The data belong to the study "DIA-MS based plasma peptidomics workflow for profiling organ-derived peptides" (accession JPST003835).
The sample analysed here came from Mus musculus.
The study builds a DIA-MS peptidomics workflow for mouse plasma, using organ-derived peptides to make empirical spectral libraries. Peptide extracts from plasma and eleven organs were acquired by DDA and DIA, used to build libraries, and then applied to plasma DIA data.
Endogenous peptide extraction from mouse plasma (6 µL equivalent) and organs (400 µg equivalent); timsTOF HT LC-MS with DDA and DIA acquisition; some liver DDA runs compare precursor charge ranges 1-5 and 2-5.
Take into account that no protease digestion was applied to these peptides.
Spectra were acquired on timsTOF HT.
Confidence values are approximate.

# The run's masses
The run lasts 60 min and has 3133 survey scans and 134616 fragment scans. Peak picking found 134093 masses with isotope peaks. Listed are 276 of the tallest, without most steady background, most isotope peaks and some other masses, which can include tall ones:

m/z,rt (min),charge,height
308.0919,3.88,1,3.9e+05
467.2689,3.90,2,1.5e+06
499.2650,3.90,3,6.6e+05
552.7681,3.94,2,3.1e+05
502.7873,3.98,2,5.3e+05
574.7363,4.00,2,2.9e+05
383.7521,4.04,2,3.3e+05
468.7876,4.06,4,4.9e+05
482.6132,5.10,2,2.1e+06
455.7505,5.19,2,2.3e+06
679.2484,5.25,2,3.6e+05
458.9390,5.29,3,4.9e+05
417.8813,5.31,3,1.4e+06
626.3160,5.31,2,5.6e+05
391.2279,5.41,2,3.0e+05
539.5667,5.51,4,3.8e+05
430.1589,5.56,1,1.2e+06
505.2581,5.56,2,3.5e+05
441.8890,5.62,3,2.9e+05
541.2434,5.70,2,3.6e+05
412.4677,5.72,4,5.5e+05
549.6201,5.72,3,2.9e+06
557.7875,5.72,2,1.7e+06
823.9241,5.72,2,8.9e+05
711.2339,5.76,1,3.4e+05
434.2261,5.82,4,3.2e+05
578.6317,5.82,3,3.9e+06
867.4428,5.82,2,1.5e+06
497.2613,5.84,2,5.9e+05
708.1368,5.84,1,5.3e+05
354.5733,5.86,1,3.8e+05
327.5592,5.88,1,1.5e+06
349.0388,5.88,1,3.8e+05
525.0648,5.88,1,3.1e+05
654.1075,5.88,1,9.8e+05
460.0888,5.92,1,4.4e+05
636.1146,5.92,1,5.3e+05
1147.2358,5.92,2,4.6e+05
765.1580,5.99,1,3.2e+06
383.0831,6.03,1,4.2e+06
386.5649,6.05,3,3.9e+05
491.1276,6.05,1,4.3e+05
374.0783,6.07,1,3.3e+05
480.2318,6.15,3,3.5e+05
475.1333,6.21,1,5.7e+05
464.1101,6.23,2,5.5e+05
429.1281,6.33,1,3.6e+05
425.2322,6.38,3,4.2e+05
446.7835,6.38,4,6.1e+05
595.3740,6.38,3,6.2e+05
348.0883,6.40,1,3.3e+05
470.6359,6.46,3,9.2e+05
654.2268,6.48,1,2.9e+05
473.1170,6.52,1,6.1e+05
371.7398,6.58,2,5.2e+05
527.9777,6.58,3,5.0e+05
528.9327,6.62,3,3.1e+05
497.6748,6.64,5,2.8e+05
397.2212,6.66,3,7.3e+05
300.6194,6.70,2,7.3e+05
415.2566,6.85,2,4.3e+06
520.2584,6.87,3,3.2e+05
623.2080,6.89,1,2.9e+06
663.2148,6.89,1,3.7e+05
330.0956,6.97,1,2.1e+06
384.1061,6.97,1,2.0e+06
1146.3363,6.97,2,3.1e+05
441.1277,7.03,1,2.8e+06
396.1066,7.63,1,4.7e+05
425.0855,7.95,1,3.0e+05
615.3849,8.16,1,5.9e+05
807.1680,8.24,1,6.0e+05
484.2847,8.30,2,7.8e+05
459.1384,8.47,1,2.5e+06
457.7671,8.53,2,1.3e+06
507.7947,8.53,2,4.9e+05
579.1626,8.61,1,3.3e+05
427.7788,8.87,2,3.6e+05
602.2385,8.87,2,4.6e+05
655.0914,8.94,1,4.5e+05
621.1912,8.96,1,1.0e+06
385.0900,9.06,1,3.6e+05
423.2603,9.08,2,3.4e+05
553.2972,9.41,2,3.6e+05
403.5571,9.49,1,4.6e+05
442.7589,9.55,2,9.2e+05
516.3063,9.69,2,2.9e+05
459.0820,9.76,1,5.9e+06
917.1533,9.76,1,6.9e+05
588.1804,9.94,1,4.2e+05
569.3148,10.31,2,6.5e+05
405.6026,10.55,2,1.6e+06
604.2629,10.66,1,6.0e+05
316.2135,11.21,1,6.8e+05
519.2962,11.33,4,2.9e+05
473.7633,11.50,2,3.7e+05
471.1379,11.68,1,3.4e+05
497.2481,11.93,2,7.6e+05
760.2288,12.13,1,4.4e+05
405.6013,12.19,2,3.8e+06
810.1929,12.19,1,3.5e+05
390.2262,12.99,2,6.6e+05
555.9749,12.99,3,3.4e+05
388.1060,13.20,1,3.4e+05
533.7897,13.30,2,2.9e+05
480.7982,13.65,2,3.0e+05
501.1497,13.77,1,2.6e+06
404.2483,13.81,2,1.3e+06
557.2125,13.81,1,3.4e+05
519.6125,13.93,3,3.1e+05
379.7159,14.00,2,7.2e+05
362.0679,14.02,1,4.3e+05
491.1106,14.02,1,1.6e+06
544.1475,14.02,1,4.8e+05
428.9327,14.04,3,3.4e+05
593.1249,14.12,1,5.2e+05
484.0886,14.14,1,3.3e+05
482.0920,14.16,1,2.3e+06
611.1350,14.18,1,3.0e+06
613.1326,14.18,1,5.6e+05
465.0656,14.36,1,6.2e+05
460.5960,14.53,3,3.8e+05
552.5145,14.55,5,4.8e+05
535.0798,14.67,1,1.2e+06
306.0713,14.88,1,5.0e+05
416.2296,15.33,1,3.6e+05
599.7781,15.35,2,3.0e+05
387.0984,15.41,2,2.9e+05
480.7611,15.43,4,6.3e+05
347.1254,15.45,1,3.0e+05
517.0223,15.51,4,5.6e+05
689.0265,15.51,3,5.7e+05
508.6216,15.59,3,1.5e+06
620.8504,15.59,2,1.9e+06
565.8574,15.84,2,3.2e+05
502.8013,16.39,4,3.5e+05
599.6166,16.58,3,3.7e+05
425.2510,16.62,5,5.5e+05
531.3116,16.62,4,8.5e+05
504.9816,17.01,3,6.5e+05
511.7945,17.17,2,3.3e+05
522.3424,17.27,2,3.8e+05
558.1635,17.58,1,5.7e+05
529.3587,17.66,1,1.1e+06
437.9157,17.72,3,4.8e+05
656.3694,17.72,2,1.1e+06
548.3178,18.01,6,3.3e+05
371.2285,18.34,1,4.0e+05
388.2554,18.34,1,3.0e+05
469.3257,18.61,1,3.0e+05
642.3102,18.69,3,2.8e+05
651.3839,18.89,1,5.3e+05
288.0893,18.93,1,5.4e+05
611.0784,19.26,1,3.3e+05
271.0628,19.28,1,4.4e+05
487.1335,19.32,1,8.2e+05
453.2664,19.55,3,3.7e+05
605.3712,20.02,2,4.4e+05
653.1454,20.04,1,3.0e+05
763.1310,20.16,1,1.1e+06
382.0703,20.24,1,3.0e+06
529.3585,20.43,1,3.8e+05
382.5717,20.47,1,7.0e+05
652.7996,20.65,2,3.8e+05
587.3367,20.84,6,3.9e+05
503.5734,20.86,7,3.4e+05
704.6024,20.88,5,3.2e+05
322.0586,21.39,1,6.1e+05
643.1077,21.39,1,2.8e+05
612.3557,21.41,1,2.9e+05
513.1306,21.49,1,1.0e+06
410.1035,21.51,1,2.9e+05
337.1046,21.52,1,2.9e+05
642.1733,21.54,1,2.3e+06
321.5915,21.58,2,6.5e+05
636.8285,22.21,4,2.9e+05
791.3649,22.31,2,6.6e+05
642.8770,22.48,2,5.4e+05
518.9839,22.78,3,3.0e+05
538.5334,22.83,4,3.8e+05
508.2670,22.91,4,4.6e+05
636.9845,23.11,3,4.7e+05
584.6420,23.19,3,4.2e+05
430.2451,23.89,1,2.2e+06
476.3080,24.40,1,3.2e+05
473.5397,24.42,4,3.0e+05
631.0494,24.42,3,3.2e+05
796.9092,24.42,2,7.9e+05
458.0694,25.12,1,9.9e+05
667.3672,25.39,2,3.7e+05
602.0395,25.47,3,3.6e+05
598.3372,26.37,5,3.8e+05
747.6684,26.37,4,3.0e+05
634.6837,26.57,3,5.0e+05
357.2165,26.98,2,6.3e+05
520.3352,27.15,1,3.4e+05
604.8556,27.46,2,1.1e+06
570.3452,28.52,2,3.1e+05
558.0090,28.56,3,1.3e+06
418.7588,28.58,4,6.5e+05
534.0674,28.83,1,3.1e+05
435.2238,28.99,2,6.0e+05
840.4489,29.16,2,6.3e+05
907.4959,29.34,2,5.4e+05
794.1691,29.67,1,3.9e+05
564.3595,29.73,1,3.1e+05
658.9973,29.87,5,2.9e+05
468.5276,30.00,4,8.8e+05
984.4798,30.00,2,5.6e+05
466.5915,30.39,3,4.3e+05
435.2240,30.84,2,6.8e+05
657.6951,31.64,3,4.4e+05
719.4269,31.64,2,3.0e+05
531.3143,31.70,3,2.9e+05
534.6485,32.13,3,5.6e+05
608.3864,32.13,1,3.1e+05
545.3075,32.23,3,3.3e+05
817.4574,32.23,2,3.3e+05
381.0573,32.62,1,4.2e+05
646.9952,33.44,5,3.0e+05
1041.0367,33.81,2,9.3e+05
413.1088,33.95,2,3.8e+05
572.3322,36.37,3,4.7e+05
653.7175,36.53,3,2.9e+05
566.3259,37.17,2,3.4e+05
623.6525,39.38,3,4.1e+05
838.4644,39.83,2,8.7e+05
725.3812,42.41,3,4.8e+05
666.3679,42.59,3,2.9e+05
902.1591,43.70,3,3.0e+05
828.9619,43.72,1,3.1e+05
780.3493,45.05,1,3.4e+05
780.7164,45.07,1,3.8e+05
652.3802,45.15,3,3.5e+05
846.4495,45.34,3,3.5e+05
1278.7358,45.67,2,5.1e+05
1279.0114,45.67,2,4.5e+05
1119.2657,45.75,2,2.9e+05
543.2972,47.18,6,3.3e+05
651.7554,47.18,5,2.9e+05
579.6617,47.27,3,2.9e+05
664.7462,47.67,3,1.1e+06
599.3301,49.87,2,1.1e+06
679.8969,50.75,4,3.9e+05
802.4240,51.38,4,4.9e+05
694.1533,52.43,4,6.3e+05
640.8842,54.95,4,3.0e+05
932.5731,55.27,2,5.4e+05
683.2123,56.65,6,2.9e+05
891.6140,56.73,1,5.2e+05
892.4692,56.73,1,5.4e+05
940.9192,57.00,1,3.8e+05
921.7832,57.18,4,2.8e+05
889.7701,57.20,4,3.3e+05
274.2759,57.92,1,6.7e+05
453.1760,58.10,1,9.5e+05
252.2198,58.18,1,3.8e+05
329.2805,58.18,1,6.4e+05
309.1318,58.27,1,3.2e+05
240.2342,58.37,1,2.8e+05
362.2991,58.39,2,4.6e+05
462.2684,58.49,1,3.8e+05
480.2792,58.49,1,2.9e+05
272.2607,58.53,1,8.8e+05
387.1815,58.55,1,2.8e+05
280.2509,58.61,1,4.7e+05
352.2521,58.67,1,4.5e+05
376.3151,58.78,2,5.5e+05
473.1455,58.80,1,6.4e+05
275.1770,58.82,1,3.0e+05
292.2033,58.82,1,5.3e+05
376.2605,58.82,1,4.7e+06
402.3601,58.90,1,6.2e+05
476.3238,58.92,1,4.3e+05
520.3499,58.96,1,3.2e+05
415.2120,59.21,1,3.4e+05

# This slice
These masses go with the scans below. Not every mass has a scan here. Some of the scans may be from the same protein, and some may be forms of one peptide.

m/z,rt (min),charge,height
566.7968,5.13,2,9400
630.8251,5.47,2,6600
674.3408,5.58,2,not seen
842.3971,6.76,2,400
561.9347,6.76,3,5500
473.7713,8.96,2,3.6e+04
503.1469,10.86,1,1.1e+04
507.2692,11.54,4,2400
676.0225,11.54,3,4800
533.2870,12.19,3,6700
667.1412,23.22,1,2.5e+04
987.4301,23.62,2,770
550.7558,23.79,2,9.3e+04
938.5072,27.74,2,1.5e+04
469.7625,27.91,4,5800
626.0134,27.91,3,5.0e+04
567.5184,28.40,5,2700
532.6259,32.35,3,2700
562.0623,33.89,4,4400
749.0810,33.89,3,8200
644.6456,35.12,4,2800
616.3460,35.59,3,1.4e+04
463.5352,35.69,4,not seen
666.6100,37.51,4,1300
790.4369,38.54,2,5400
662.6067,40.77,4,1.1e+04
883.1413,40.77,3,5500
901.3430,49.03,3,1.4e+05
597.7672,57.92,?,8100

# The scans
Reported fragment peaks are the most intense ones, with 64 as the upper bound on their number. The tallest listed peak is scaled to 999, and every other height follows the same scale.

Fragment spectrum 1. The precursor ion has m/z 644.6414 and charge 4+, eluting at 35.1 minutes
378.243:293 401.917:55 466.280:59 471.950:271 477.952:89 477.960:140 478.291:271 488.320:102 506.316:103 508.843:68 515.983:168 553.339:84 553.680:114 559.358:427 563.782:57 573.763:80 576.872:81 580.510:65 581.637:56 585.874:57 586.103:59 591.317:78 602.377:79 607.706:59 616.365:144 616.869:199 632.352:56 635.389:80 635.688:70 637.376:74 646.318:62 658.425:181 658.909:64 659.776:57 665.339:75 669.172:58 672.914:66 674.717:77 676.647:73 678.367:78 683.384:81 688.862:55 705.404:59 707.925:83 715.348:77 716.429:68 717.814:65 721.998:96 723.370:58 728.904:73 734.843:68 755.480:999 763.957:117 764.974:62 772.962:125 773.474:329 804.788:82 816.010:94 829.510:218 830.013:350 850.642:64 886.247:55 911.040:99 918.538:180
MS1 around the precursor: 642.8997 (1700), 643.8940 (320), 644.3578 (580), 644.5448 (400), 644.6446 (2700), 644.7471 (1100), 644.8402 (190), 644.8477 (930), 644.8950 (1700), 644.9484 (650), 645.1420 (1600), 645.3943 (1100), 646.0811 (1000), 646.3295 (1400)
Explained peaks: 488.320 -> y4 | 559.358 -> y5 +A | 658.425 -> y6 +V | 755.480 -> y7 +P | 378.243 -> y7 2+ | 918.538 -> y8 +Y | 773.474 -> y21 3+ | 616.365 -> b11 2+ | 672.914 -> b12 2+ +L | 716.429 -> b13 2+ +S | 477.952 -> b13 3+ | 772.962 -> b14 2+ +L | 829.510 -> b15 2+ +L | 553.339 -> b15 3+ | 911.040 -> b16 2+ +Y | 607.706 -> b16 3+ | 707.925 -> b13-NH3 2+ | 763.957 -> b14-H2O 2+ | 616.869 -> b11 2+ 13C | 830.013 -> b15 2+ 13C
Peptide call: TRKLPIKGAEHLSLLYPVAVRTL (0.90)
Source protein: SH2 domain-containing adapter protein B (Shb, Q6PD21)

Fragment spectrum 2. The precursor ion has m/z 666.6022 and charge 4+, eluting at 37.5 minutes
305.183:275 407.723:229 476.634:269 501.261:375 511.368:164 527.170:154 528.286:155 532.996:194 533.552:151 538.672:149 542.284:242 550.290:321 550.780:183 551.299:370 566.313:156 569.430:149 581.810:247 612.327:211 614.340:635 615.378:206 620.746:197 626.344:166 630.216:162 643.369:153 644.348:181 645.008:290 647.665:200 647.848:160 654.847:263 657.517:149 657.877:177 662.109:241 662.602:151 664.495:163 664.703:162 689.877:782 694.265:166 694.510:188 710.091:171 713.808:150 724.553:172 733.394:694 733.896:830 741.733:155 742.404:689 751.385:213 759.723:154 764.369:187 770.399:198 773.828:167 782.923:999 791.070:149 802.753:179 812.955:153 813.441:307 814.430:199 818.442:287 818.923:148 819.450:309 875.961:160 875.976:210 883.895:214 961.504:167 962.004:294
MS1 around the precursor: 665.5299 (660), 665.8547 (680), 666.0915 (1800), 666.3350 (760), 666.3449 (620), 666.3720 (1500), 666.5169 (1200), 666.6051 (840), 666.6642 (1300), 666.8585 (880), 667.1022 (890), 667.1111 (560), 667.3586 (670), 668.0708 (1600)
Explained peaks: 305.183 -> y3 +ASK | 689.877 -> y12 2+ | 733.394 -> y13 2+ +S | 782.923 -> y14 2+ +V | 818.442 -> y15 2+ +A | 961.504 -> y18 2+ +ATN | 802.753 -> y22 3+ | 501.261 -> b4 | 614.340 -> b5 +L | 742.404 -> b6 +Q | 813.441 -> b7 +A | 550.290 -> b10 2+ +TNA | 657.877 -> y12-CH4SO 2+ | 662.109 -> parent-H2O 4+ | 733.896 -> y13 2+ 13C | 962.004 -> y18 2+ 13C
Peptide call: RTWGLQATNAVSPLKEQIM(ox)AFASK (0.90)
Source protein: Ubiquinone biosynthesis monooxygenase COQ6, mitochondrial (Coq6, Q8R1S0)

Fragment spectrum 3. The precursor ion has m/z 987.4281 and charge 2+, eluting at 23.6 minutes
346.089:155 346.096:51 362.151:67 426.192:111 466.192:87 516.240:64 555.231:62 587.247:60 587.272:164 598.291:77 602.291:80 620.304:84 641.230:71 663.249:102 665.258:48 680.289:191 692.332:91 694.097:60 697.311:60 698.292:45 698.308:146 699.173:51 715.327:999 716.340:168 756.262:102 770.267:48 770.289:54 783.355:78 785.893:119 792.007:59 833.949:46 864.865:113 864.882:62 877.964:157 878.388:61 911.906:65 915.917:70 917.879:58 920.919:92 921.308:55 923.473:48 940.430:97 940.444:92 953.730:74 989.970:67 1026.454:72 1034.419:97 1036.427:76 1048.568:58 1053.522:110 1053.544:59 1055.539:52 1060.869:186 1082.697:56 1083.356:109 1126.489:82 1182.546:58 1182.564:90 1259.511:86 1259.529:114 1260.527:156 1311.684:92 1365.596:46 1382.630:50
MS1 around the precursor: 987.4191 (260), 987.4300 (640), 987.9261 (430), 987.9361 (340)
Explained peaks: 362.151 -> y3 +DLD | 663.249 -> y6 +ADD | 1034.419 -> y9 +LEE | 1259.529 -> y11 +PQ | 516.240 -> b4 | 587.272 -> b5 +A | 715.327 -> b6 +Q | 940.444 -> b8 +PQ | 1053.522 -> b9 +L | 1182.564 -> b10 +E | 1382.630 -> b12 +EA | 920.919 -> b16 2+ | 697.311 -> b6-H2O | 698.292 -> b6-NH3 | 1365.596 -> b12-NH3 | 911.906 -> b16-H2O 2+ | 346.089 -> int(DDD) | 1260.527 -> y11 13C
Peptide call: (ac)-TEKDAQPQLEEADDDLD (0.99)
Source protein: Rho GDP-dissociation inhibitor 2 (Arhgdib, Q61599)

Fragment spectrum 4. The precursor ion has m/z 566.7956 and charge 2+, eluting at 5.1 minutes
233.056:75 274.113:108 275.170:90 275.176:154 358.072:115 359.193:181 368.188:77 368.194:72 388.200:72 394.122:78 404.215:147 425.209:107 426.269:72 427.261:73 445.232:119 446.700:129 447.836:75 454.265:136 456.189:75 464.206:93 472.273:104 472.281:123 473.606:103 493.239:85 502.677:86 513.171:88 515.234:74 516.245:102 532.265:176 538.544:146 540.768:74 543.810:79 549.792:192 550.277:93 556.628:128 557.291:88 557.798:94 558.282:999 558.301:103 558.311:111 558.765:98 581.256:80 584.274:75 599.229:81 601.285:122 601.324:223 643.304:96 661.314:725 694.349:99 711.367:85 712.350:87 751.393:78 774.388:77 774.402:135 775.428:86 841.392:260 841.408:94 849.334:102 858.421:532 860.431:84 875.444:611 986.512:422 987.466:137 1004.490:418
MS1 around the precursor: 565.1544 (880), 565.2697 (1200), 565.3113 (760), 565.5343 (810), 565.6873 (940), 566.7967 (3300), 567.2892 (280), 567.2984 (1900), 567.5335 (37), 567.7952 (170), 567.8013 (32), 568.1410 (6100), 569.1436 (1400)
Explained peaks: 275.170 -> y2 +KQ | 404.215 -> y3 +E | 532.265 -> y4 +Q | 661.314 -> y5 +E | 774.402 -> y6 +I | 875.444 -> y7 +T | 1004.490 -> y8 +E | 359.193 -> b3 +KET | 472.273 -> b4 +I | 601.324 -> b5 +E | 858.421 -> b7 +QE | 986.512 -> b8 +K | 643.304 -> y5-H2O | 987.466 -> y8-NH3 | 454.265 -> b4-H2O | 711.367 -> b6-H2O | 712.350 -> b6-NH3 | 841.392 -> b7-NH3 | 557.798 -> parent-H2O 2+ | 558.282 -> parent-NH3 2+ | 558.301 -> parent-H2O 2+ 13C
Peptide call: KETIEQEKQ (0.99)
Source protein: Thymosin beta-4 (Tmsb4x, P20065)

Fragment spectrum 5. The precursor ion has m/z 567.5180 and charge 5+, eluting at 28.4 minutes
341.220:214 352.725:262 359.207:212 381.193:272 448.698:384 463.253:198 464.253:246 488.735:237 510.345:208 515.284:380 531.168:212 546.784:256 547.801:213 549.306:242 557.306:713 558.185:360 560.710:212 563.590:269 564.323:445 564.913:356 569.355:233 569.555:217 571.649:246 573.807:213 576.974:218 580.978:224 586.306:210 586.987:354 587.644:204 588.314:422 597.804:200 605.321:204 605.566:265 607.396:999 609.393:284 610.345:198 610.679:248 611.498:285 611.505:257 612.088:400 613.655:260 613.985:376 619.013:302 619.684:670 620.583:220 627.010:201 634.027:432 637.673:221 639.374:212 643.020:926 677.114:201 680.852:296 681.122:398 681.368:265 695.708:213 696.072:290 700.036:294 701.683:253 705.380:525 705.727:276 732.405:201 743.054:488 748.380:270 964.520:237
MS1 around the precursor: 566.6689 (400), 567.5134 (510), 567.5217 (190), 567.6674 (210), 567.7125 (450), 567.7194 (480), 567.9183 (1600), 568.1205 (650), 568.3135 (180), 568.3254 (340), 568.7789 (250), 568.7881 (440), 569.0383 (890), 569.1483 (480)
Explained peaks: 510.345 -> y4 | 607.396 -> y5 +P | 515.284 -> b8 2+ | 557.306 -> b14 3+ | 586.306 -> b15 3+ +S | 643.020 -> b17 3+ +VA | 743.054 -> b19 3+ +WN
Peptide call: RTHRHLLDGIQRADSVAWNPHKLL (0.90)
Source protein: Cysteine sulfinic acid decarboxylase (Csad, Q9DBE0)

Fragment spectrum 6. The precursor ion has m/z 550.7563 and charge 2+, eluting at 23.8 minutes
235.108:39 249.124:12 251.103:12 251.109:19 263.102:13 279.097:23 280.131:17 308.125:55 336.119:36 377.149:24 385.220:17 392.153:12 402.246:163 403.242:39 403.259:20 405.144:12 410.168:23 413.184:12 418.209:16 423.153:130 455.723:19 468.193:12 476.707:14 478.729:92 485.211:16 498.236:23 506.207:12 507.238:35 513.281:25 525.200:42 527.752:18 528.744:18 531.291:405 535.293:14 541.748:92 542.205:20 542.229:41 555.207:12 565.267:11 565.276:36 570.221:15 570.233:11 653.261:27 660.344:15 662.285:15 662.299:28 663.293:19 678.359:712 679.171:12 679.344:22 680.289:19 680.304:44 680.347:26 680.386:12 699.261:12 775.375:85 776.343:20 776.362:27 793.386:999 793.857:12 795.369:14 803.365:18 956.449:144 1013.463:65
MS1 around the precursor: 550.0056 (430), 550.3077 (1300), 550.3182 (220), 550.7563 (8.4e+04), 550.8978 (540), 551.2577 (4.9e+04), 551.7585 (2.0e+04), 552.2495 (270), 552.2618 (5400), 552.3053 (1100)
Explained peaks: 402.246 -> y3 +NRL | 531.291 -> y4 +E | 678.359 -> y5 +F | 793.386 -> y6 +D | 956.449 -> y7 +Y | 478.729 -> y7 2+ | 1013.463 -> y8 +G | 507.238 -> y8 2+ | 308.125 -> b3 +SGY | 423.153 -> b4 +D | 570.221 -> b5 +F | 699.261 -> b6 +E | 485.211 -> b8 2+ +NR | 385.220 -> y3-NH3 | 513.281 -> y4-H2O | 660.344 -> y5-H2O | 775.375 -> y6-H2O | 776.362 -> y6-NH3 | 498.236 -> y8-H2O 2+ | 405.144 -> b4-H2O | 280.131 -> a3 | 542.229 -> a5 | 541.748 -> parent-H2O 2+ | 235.108 -> int(DF-CO) | 251.103 -> int(YD-CO) | 263.102 -> int(DF) | 279.097 -> int(YD) | 336.119 -> int(GYD) | 555.207 -> int(YDFE)
Peptide call: SGYDFENRL (0.99)
Source protein: Tetratricopeptide repeat protein 39C (Ttc39c, Q8VE09)

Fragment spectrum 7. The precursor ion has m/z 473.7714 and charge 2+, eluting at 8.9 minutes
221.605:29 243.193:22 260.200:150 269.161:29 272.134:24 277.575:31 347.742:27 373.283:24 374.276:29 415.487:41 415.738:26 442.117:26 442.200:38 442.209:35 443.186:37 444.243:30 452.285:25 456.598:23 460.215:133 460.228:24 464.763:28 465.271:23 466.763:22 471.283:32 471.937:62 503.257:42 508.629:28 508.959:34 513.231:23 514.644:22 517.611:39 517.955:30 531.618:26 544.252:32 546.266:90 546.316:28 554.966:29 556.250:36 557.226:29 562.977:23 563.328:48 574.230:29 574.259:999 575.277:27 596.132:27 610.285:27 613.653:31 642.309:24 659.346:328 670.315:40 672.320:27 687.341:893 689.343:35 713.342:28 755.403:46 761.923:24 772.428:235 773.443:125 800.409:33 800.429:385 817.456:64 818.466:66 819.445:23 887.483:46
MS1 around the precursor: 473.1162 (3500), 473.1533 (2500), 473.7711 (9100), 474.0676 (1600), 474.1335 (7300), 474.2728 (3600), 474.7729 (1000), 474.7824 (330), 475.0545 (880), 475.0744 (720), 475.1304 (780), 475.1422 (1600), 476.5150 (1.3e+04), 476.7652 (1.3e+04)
Explained peaks: 260.200 -> y2 +LK | 373.283 -> y3 +L | 272.134 -> b2 +RD | 460.215 -> b4 +TS | 574.259 -> b5 +N | 687.341 -> b6 +L | 800.429 -> b7 +L | 772.428 -> y7-H2O | 442.209 -> b4-H2O | 443.186 -> b4-NH3 | 221.605 -> b4-H2O 2+ | 556.250 -> b5-H2O | 557.226 -> b5-NH3 | 670.315 -> b6-NH3 | 546.266 -> a5 | 659.346 -> a6 | 464.763 -> parent-H2O 2+
Peptide call: RDTSNLLK (0.99)
Source protein: Cysteine sulfinic acid decarboxylase (Csad, Q9DBE0)

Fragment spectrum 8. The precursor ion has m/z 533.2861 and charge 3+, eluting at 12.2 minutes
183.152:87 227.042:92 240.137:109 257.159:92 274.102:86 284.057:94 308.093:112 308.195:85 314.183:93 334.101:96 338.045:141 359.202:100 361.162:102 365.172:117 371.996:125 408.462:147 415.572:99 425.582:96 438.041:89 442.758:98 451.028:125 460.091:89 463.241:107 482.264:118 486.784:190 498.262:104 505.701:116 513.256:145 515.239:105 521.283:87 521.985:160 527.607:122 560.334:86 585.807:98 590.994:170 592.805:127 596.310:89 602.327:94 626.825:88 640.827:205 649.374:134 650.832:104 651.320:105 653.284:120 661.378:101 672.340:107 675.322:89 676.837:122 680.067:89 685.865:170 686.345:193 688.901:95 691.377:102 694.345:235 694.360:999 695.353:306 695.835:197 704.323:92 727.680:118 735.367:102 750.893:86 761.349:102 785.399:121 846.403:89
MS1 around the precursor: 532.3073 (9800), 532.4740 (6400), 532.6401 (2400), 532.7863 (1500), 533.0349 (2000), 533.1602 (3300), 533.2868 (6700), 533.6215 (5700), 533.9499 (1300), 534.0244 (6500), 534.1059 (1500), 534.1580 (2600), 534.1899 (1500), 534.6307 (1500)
Explained peaks: 694.360 -> y12 2+ | 463.241 -> y12 3+ | 750.893 -> y13 2+ +L | 308.195 -> b3 +PLP | 626.825 -> b11 2+ | 183.152 -> a2 | 527.607 -> parent-NH3 3+
Peptide call: PLPSKETIEQEKQA (0.90)
Source protein: Thymosin beta-4 (Tmsb4x, P20065)

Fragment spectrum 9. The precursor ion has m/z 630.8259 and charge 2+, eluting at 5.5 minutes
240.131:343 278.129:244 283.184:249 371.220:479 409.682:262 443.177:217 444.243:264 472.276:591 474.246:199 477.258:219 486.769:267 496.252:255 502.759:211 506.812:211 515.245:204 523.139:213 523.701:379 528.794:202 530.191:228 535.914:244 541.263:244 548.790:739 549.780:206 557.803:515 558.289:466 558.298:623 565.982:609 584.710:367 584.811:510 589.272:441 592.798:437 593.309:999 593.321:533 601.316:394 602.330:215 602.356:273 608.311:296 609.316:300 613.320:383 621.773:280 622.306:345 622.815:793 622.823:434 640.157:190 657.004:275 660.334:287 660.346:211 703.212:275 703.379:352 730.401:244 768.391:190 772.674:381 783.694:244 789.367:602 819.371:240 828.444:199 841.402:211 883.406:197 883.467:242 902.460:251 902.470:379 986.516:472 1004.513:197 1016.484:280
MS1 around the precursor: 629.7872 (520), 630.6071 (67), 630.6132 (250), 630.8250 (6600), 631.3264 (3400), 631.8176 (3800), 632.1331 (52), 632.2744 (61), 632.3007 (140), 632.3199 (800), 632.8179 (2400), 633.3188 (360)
Relative to scan 4, this peptide measures about 128.06 Da heavier. Shared peaks include that scan's b4, b5 and b8. Shifted by that mass: that scan's y4 to 660.334 (y6 here), y5 to 789.367 (y7 here), y6 to 902.460 (y8 here).
Explained peaks: 660.334 -> y6 | 789.367 -> y7 +E | 902.460 -> y8 +I | 472.276 -> b4 | 601.316 -> b5 +E | 986.516 -> b8 +QEK | 593.309 -> b10 2+ +QA | 515.245 -> y5-NH3 | 240.131 -> b2-H2O | 841.402 -> b7-NH3 | 548.790 -> b9-H2O 2+ | 622.306 -> parent-NH3 2+
Peptide call: KETIEQEKQAG (0.99)
Source protein: Thymosin beta-4 (Tmsb4x, P20065)

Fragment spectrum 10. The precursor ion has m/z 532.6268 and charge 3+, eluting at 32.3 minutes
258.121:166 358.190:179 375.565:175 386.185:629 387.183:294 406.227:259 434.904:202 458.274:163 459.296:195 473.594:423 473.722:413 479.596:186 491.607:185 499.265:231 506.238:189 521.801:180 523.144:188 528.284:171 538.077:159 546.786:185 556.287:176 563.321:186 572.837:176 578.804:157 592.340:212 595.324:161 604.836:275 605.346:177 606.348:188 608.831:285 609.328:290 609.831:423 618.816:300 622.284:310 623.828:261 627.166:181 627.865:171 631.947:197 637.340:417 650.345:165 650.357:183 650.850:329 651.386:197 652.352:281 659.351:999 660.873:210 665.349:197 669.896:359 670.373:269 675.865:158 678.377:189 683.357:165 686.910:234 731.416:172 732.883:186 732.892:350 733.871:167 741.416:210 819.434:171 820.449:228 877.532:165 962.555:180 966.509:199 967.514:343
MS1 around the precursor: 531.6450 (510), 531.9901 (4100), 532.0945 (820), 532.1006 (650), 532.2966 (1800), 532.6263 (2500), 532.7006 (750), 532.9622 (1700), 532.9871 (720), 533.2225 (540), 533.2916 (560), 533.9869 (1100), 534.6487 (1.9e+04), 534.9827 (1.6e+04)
Explained peaks: 258.121 -> b2 +AW | 386.185 -> b3 +Q | 499.265 -> b4 +I | 556.287 -> b5 +G | 608.831 -> b11 2+ | 659.351 -> b12 2+ +T | 732.883 -> b13 2+ +F | 660.873 -> y12-H2O 2+ | 650.345 -> b12-H2O 2+ | 358.190 -> a3 | 609.328 -> b11 2+ 13C | 609.831 -> b11 2+ 13C2
Peptide call: AWQIGKKGTVM(ox)TFL (0.99)
Source protein: D-dopachrome decarboxylase (Ddt, O35215)

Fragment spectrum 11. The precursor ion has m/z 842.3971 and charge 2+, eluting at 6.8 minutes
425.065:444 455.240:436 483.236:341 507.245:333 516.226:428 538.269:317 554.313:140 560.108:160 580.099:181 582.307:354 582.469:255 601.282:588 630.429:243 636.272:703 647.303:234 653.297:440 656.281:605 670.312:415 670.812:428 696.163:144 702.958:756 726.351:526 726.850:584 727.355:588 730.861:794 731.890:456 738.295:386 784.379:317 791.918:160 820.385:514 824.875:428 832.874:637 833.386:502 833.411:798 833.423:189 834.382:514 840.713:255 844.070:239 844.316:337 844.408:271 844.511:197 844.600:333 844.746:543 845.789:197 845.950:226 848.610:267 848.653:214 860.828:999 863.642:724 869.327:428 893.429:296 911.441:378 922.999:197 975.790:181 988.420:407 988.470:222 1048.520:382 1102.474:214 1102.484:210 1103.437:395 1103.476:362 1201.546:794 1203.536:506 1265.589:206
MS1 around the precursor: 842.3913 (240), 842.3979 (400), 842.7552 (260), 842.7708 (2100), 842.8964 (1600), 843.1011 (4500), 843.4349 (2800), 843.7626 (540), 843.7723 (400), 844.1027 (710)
Explained peaks: 507.245 -> y5 | 636.272 -> y6 +E | 988.420 -> y9 +SQH | 1102.474 -> y10 +N | 1201.546 -> y11 +V | 601.282 -> y11 2+ | 726.351 -> y13 2+ +LH | 483.236 -> b4 | 582.307 -> b5 +V | 911.441 -> b8 +NSQ | 1048.520 -> b9 +H | 893.429 -> b8-H2O | 554.313 -> a5 | 833.386 -> parent-H2O 2+ | 726.850 -> y13 2+ 13C | 727.355 -> y13 2+ 13C2
Peptide call: TMLHVNSQHESEGSK (0.99)
Source protein: MAPK-interacting and spindle-stabilizing protein (Mapk1ip1, Q9D7G9)

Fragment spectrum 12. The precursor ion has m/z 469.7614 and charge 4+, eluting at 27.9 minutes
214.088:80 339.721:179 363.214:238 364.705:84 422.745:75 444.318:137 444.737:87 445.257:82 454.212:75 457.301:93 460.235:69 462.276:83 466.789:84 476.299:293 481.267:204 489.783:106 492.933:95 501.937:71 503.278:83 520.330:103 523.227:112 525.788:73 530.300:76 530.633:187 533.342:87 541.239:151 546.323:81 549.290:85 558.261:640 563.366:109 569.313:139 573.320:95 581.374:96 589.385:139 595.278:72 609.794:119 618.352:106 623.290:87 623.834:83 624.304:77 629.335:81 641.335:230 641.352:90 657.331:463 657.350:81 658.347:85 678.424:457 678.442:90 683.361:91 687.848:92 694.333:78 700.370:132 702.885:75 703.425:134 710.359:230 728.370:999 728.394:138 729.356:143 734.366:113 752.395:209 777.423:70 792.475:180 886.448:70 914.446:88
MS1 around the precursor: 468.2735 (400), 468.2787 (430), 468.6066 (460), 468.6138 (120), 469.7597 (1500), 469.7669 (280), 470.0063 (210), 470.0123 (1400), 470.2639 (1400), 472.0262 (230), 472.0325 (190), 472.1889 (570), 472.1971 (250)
Explained peaks: 444.318 -> y4 | 581.374 -> y5 +H | 678.424 -> y6 +P | 339.721 -> y6 2+ | 792.475 -> y7 +N | 489.783 -> y8 2+ +W | 618.352 -> y11 2+ +SVA | 569.313 -> y15 3+ | 641.335 -> b6 | 728.370 -> b7 +S | 481.267 -> y8-NH3 2+ | 624.304 -> b6-NH3 | 710.359 -> b7-H2O | 700.370 -> a7 | 363.214 -> int(PHK) | 476.299 -> int(PHKL) | 589.385 -> int(PHKLL)
Peptide call: GIQRADSVAWNPHKLLA (0.99)
Source protein: Cysteine sulfinic acid decarboxylase (Csad, Q9DBE0)

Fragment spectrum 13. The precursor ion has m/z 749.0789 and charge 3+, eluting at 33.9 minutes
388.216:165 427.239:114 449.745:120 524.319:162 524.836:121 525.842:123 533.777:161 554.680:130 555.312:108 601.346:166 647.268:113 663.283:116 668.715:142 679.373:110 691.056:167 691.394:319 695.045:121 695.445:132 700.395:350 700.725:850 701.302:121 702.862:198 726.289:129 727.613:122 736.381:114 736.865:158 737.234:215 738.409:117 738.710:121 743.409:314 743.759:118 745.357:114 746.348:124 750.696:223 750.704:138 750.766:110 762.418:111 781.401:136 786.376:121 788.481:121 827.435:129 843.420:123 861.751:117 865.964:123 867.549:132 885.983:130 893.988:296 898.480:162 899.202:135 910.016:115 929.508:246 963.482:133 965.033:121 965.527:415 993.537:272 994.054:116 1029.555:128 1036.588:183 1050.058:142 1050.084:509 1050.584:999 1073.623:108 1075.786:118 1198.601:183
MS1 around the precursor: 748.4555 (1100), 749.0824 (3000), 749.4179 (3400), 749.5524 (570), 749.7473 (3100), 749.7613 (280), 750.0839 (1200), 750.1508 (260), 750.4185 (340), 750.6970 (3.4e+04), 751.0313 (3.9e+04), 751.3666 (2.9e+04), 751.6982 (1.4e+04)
Explained peaks: 388.216 -> y4 | 524.319 -> y10 2+ | 827.435 -> b8 | 898.480 -> b9 +A | 449.745 -> b9 2+ | 1198.601 -> b11 +WN | 893.988 -> b16 2+ | 929.508 -> b17 2+ +A | 965.033 -> b18 2+ +A | 993.537 -> b19 2+ +G | 1050.084 -> b20 2+ +L | 555.312 -> y6-NH3 | 965.527 -> y18-NH3 2+ | 1029.555 -> y19-NH3 2+ | 533.777 -> b10-H2O 2+ | 743.409 -> parent-NH3 3+ | 1050.584 -> b20 2+ 13C
Peptide call: GIQRADSVAWNPHKLLAAGLQ (0.90)
Source protein: Cysteine sulfinic acid decarboxylase (Csad, Q9DBE0)

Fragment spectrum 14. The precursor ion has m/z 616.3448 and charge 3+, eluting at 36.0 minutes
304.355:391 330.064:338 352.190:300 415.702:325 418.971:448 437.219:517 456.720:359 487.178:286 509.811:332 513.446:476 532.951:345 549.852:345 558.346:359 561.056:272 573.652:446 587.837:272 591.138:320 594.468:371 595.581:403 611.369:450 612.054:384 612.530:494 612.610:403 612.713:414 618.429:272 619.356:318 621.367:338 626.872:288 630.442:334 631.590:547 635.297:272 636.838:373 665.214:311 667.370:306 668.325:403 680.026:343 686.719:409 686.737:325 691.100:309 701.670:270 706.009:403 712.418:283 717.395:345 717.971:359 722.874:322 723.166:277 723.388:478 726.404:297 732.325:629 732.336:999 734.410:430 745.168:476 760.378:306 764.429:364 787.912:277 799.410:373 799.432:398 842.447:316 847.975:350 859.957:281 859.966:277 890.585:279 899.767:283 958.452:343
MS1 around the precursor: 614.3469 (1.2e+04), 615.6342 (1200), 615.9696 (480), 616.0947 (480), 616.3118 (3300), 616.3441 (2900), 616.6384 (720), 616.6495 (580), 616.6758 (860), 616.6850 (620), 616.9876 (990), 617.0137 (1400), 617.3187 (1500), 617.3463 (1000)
Explained peaks: 630.442 -> y5 | 890.585 -> y7 +FI | 558.346 -> y9 2+ +PQ | 859.966 -> y15 2+ | 732.336 -> b7 | 717.395 -> y12-NH3 2+ | 437.219 -> b5-NH3
Peptide call: KGPNGYDPQFITKLLR (0.90)
Source protein: Putative helicase MOV-10 (Mov10, P23249)

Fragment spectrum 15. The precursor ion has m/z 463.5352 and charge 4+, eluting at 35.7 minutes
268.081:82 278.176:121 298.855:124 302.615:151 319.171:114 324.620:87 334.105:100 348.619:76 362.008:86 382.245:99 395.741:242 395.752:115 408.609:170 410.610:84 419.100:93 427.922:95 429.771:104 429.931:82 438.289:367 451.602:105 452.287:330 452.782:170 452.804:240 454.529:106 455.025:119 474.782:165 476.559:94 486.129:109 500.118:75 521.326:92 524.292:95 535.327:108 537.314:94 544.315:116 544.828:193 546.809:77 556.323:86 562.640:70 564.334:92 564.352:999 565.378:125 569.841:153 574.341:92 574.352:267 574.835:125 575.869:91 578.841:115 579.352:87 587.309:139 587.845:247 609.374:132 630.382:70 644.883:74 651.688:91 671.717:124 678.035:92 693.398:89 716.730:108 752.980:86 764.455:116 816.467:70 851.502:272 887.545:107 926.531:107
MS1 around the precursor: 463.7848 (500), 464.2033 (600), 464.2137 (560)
Explained peaks: 564.352 -> y4 | 851.502 -> y7 +SSI | 474.782 -> y8 2+ +P | 395.741 -> b6 2+ | 452.287 -> b7 2+ +L | 587.845 -> b10 2+ +PSS | 429.931 -> b11 3+ +I | 535.327 -> b9-H2O 2+ | 578.841 -> b10-H2O 2+
Peptide call: QRLRVHLPSSIYRLL (0.90)
Source protein: Putative helicase MOV-10 (Mov10, P23249)

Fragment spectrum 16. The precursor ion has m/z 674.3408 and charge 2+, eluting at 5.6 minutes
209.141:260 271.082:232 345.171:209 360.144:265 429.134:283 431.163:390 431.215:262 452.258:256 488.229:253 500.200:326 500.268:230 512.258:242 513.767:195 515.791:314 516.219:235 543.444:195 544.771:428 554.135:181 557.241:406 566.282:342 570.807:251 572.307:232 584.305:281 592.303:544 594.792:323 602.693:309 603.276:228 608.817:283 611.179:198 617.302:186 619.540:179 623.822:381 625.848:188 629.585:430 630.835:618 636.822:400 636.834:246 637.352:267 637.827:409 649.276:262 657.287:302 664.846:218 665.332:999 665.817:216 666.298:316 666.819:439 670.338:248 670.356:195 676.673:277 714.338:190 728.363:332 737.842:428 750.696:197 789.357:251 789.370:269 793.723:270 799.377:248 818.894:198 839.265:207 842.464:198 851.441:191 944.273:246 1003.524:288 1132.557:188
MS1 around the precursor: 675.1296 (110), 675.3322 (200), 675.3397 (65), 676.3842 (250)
Explained peaks: 789.370 -> y7 | 1003.524 -> y9 +TI | 1132.557 -> y10 +E | 630.835 -> y11 2+ +K | 345.171 -> b3 +SKE | 636.822 -> b11 2+ | 670.338 -> b6-H2O | 799.377 -> b7-NH3 | 592.303 -> b10-H2O 2+ | 665.332 -> parent-H2O 2+ | 665.817 -> parent-NH3 2+
Peptide call: SKETIEQEKQAG (0.90)
Source protein: Thymosin beta-4 (Tmsb4x, P20065)

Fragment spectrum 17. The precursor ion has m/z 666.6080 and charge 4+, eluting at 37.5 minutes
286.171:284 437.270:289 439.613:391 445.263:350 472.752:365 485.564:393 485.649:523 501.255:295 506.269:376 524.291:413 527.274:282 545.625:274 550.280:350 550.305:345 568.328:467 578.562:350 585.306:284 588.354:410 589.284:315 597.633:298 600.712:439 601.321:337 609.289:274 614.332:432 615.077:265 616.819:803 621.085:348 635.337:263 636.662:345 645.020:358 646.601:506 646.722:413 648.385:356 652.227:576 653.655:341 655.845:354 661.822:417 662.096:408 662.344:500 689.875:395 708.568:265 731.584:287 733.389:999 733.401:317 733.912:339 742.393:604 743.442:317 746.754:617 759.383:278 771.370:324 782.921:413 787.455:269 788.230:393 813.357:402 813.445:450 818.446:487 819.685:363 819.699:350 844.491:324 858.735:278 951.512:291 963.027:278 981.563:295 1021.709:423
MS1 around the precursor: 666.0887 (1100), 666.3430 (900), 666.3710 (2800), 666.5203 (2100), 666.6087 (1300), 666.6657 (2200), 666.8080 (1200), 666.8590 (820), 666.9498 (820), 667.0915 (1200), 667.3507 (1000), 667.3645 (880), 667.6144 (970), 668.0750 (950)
The same precursor as scan 2 and at about the same time. Recurring here: that scan's b5, b6, b7, b10 2+, y12 2+, y13 2+, y14 2+ and y15 2+.
Explained peaks: 689.875 -> y12 2+ | 733.389 -> y13 2+ +S | 782.921 -> y14 2+ +V | 818.446 -> y15 2+ +A | 501.255 -> b4 | 614.332 -> b5 +L | 742.393 -> b6 +Q | 813.445 -> b7 +A | 550.280 -> b10 2+ +TNA | 506.269 -> y5-NH3 | 662.096 -> parent-H2O 4+ | 662.344 -> parent-NH3 4+
Peptide call: RTWGLQATNAVSPLKEQIM(ox)AFASK (0.90)
Source protein: Ubiquinone biosynthesis monooxygenase COQ6, mitochondrial (Coq6, Q8R1S0)

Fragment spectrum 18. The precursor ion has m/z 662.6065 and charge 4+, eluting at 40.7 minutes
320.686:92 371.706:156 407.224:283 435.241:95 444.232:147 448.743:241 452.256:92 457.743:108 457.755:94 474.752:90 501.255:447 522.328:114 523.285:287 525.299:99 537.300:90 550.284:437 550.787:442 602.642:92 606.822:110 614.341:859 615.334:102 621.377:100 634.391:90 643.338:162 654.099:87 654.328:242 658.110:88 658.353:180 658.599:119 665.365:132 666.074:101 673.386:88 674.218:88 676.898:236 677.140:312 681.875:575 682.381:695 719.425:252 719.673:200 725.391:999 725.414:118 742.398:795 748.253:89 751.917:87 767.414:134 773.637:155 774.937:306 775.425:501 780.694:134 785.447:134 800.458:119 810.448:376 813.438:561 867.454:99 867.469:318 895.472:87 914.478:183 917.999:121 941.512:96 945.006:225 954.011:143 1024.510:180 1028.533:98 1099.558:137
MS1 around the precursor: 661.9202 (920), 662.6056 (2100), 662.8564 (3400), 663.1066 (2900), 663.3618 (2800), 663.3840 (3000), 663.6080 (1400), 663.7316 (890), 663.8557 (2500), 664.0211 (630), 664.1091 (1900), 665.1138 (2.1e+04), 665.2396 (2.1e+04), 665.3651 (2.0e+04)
Relative to scan 2, the neutral mass is about 15.98 Da lighter. The peaks in common include that scan's b4, b5, b6, b7 and b10 2+. Moved by the same mass, divided by the ion's charge: scan 2's y12 2+ to 681.875, y13 2+ to 725.391, y14 2+ to 774.937, y15 2+ to 810.448.
Explained peaks: 452.256 -> y4 | 523.285 -> y5 +A | 654.328 -> y6 +M | 767.414 -> y7 +I | 895.472 -> y8 +Q | 1024.510 -> y9 +E | 681.875 -> y12 2+ +PLK | 725.391 -> y13 2+ +S | 774.937 -> y14 2+ +V | 810.448 -> y15 2+ +A | 867.469 -> y16 2+ +N | 917.999 -> y17 2+ +T | 444.232 -> b3 +RTW | 501.255 -> b4 +G | 614.341 -> b5 +L | 742.398 -> b6 +Q | 371.706 -> b6 2+ | 813.438 -> b7 +A | 407.224 -> b7 2+ | 914.478 -> b8 +T | 457.743 -> b8 2+ | 1028.533 -> b9 +N | 1099.558 -> b10 +A | 550.284 -> b10 2+ | 643.338 -> b12 2+ +VS | 665.365 -> b18 3+ | 945.006 -> y18-NH3 2+ | 448.743 -> b8-H2O 2+ | 785.447 -> a7 | 658.110 -> parent-H2O 4+ | 658.353 -> parent-NH3 4+ | 550.787 -> b10 2+ 13C | 658.599 -> parent-NH3 4+ 13C | 682.381 -> y12 2+ 13C
Peptide call: RTWGLQATNAVSPLKEQIMAFASK (0.99)
Source protein: Ubiquinone biosynthesis monooxygenase COQ6, mitochondrial (Coq6, Q8R1S0)

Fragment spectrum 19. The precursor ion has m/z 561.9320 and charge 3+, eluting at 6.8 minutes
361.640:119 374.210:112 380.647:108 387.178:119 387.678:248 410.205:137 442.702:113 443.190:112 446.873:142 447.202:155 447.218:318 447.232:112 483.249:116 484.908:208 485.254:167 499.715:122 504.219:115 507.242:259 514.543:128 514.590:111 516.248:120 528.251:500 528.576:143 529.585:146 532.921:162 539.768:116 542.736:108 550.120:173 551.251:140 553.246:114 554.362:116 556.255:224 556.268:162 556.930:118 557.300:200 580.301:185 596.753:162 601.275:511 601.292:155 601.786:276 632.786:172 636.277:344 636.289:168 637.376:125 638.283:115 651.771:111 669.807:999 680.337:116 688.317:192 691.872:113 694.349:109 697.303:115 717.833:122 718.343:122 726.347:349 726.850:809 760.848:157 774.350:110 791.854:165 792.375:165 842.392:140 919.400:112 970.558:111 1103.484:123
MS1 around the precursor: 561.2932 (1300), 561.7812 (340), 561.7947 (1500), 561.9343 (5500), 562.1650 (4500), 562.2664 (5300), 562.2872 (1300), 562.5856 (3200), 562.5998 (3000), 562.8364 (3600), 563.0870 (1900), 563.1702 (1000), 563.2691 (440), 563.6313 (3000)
The same neutral mass as scan 11, at another charge and at about the same time. Shared peaks include scan 11's y5, y11 2+ and y13 2+.
Explained peaks: 507.242 -> y5 | 636.289 -> y6 +E | 387.178 -> y7 2+ +H | 601.275 -> y11 2+ | 669.807 -> y12 2+ +H | 446.873 -> y12 3+ | 726.347 -> y13 2+ +L | 791.854 -> y14 2+ +M | 528.251 -> y14 3+ | 632.786 -> b11 2+ | 697.303 -> b12 2+ +E | 542.736 -> y10-H2O 2+ | 717.833 -> y13-NH3 2+ | 447.218 -> b8-H2O 2+ | 516.248 -> b9-NH3 2+ | 688.317 -> b12-H2O 2+ | 556.255 -> parent-NH3 3+ | 842.392 -> parent 2+
Peptide call: TMLHVNSQHESEGSK (0.99)
Source protein: MAPK-interacting and spindle-stabilizing protein (Mapk1ip1, Q9D7G9)

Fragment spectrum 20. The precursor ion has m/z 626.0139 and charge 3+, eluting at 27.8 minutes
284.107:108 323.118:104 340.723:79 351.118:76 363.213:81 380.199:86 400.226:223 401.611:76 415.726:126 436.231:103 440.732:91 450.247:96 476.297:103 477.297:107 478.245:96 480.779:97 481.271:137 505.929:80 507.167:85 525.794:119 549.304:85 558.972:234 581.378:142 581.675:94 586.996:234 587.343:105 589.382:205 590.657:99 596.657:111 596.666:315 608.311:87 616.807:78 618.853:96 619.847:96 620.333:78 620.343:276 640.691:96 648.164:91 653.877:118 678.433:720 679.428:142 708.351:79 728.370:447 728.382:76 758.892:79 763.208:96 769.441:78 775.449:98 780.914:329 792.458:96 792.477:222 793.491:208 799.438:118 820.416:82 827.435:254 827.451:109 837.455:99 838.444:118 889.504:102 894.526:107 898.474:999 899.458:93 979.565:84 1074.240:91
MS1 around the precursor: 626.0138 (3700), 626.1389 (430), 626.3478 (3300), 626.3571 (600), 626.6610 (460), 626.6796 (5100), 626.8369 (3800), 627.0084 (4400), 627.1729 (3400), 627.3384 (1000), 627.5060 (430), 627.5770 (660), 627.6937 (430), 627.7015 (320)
The same neutral mass as scan 12, at another charge and at about the same time. Shared peaks include that scan's b7, y5, y6 and y7.
Explained peaks: 581.378 -> y5 | 678.433 -> y6 +P | 792.477 -> y7 +N | 728.370 -> b7 | 827.435 -> b8 +V | 898.474 -> b9 +A | 780.914 -> b14 2+ | 837.455 -> b15 2+ +L | 775.449 -> y7-NH3 | 481.271 -> y8-NH3 2+ | 440.732 -> b9-H2O 2+ | 708.351 -> b13-NH3 2+ | 620.333 -> parent-NH3 3+ | 363.213 -> int(PHK) | 476.297 -> int(PHKL) | 589.382 -> int(PHKLL)
Peptide call: GIQRADSVAWNPHKLLA (0.99)
Source protein: Cysteine sulfinic acid decarboxylase (Csad, Q9DBE0)

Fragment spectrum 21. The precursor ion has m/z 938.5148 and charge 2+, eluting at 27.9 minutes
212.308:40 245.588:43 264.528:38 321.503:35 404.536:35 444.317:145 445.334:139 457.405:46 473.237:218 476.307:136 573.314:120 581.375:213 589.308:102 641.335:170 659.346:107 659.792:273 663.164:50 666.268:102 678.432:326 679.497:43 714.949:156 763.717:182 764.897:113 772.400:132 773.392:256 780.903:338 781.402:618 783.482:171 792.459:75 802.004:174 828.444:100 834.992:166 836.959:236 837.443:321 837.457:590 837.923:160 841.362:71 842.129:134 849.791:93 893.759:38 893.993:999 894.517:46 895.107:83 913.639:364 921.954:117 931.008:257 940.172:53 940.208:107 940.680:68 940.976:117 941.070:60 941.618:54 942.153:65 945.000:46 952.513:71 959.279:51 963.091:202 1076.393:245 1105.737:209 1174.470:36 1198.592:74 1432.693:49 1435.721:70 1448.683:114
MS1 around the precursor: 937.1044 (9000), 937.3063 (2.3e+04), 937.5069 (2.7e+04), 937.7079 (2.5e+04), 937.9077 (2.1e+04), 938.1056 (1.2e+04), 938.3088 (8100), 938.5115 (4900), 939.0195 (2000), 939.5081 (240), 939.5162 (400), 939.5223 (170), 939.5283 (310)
The same neutral mass as scan 12, at another charge and at about the same time. The peaks in common include scan 12's b6, y4, y5 and y6.
Explained peaks: 444.317 -> y4 | 581.375 -> y5 +H | 678.432 -> y6 +P | 641.335 -> b6 | 1198.592 -> b11 | 1432.693 -> b13 +PH | 780.903 -> b14 2+ +K | 837.443 -> b15 2+ +L | 893.993 -> b16 2+ +L | 828.444 -> b15-H2O 2+ | 781.402 -> b14 2+ 13C
Peptide call: GIQRADSVAWNPHKLLA (0.99)
Source protein: Cysteine sulfinic acid decarboxylase (Csad, Q9DBE0)

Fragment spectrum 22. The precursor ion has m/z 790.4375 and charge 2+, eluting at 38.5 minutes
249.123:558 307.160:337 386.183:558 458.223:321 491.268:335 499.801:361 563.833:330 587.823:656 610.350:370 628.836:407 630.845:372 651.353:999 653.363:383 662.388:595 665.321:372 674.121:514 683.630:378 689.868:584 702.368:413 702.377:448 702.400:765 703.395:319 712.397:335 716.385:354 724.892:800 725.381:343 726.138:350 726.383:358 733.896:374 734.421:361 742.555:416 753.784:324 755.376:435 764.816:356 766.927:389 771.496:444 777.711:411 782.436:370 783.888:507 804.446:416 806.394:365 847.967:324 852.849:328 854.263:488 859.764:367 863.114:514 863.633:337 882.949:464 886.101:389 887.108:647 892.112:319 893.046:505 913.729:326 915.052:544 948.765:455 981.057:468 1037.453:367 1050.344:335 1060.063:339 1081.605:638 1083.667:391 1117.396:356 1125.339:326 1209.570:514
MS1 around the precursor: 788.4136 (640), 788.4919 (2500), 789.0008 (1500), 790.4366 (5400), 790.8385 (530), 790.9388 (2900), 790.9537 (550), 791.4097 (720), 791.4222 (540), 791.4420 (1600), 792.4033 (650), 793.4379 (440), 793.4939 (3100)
Against scan 10, this peptide measures about 16.00 Da lighter. Shared peaks include scan 10's b3. Shifted by that mass, divided by the ion's charge: that scan's b12 2+ to 651.353, b13 2+ to 724.892.
Explained peaks: 1081.605 -> y10 | 386.183 -> b3 +AWQ | 651.353 -> b12 2+ | 724.892 -> b13 2+ +F | 653.363 -> y12-NH3 2+ | 716.385 -> b13-NH3 2+
Peptide call: AWQIGKKGTVMTFL (0.90)
Source protein: D-dopachrome decarboxylase (Ddt, O35215)

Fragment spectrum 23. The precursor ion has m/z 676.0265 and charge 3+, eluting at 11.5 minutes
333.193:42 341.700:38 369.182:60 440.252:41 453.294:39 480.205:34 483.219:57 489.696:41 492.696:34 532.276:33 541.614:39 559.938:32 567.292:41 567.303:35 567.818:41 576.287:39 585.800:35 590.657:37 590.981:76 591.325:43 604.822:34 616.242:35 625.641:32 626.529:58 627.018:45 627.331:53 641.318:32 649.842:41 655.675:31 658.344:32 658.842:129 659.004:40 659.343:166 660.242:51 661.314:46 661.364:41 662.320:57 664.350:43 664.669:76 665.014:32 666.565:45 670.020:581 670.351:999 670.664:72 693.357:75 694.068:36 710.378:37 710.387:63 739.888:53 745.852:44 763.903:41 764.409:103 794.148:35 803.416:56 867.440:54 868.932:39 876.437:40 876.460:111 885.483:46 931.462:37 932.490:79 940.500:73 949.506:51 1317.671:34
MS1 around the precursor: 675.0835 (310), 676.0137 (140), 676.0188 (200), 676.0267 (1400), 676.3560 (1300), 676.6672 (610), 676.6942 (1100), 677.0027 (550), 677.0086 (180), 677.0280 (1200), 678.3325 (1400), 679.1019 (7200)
Explained peaks: 532.276 -> y4 | 661.314 -> y5 +E | 658.842 -> y11 2+ | 763.903 -> y13 2+ +PL | 949.506 -> y16 2+ +EKN | 710.387 -> b6 | 876.437 -> b15 2+ | 940.500 -> b16 2+ +K | 649.842 -> y11-H2O 2+ | 369.182 -> b3-NH3 | 483.219 -> b4-NH3 | 693.357 -> b6-NH3 | 876.460 -> b8-H2O | 567.303 -> b10-H2O 2+ | 803.416 -> b14-NH3 2+ | 867.440 -> b15-H2O 2+ | 670.020 -> parent-H2O 3+ | 670.351 -> parent-NH3 3+ | 659.343 -> y11 2+ 13C
Peptide call: QEKNPLPSKETIEQEKQ (0.90)
Source protein: Thymosin beta-4 (Tmsb4x, P20065)

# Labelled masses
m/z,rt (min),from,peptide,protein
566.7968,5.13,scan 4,KETIEQEKQ,Tmsb4x
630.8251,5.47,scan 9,KETIEQEKQAG,Tmsb4x
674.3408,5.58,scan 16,SKETIEQEKQAG,Tmsb4x
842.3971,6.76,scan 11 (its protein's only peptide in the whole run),TMLHVNSQHESEGSK,Mapk1ip1 (rests on one peptide)
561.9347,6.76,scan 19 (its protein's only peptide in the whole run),TMLHVNSQHESEGSK,Mapk1ip1 (rests on one peptide)
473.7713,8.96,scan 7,RDTSNLLK,Csad
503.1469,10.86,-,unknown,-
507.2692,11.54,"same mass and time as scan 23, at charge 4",QEKNPLPSKETIEQEKQ,Tmsb4x
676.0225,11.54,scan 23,QEKNPLPSKETIEQEKQ,Tmsb4x
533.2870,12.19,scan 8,PLPSKETIEQEKQA,Tmsb4x
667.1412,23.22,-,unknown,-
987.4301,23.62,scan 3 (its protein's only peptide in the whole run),(ac)-TEKDAQPQLEEADDDLD,Arhgdib (rests on one peptide)
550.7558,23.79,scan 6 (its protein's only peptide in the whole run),SGYDFENRL,Ttc39c (rests on one peptide)
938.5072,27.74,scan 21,GIQRADSVAWNPHKLLA,Csad
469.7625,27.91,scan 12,GIQRADSVAWNPHKLLA,Csad
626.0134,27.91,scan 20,GIQRADSVAWNPHKLLA,Csad
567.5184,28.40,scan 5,RTHRHLLDGIQRADSVAWNPHKLL,Csad
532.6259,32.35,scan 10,AWQIGKKGTVM(ox)TFL,Ddt
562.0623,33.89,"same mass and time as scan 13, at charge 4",GIQRADSVAWNPHKLLAAGLQ,Csad
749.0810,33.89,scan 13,GIQRADSVAWNPHKLLAAGLQ,Csad
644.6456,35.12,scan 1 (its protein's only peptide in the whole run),TRKLPIKGAEHLSLLYPVAVRTL,Shb (rests on one peptide)
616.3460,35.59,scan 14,KGPNGYDPQFITKLLR,Mov10
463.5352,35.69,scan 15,QRLRVHLPSSIYRLL,Mov10
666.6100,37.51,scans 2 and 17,RTWGLQATNAVSPLKEQIM(ox)AFASK,Coq6
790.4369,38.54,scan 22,AWQIGKKGTVMTFL,Ddt
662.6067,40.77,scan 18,RTWGLQATNAVSPLKEQIMAFASK,Coq6
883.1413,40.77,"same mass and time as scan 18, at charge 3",RTWGLQATNAVSPLKEQIMAFASK,Coq6
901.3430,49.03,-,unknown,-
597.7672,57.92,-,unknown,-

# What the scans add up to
- Scans 4, 8, 9, 16 and 23: 5 peptides of Thymosin beta-4 (Tmsb4x, P20065). These scans cover residues 30-48 of its 50 residues.
- Scans 5, 7, 12, 13, 20 and 21: 4 peptides of Cysteine sulfinic acid decarboxylase (Csad, Q9DBE0). These scans cover residues 284-312 and 319-326 of its 493 residues.
- Scans 14 and 15: 2 peptides of Putative helicase MOV-10 (Mov10, P23249). These scans cover residues 566-580 and 716-731 of its 1004 residues.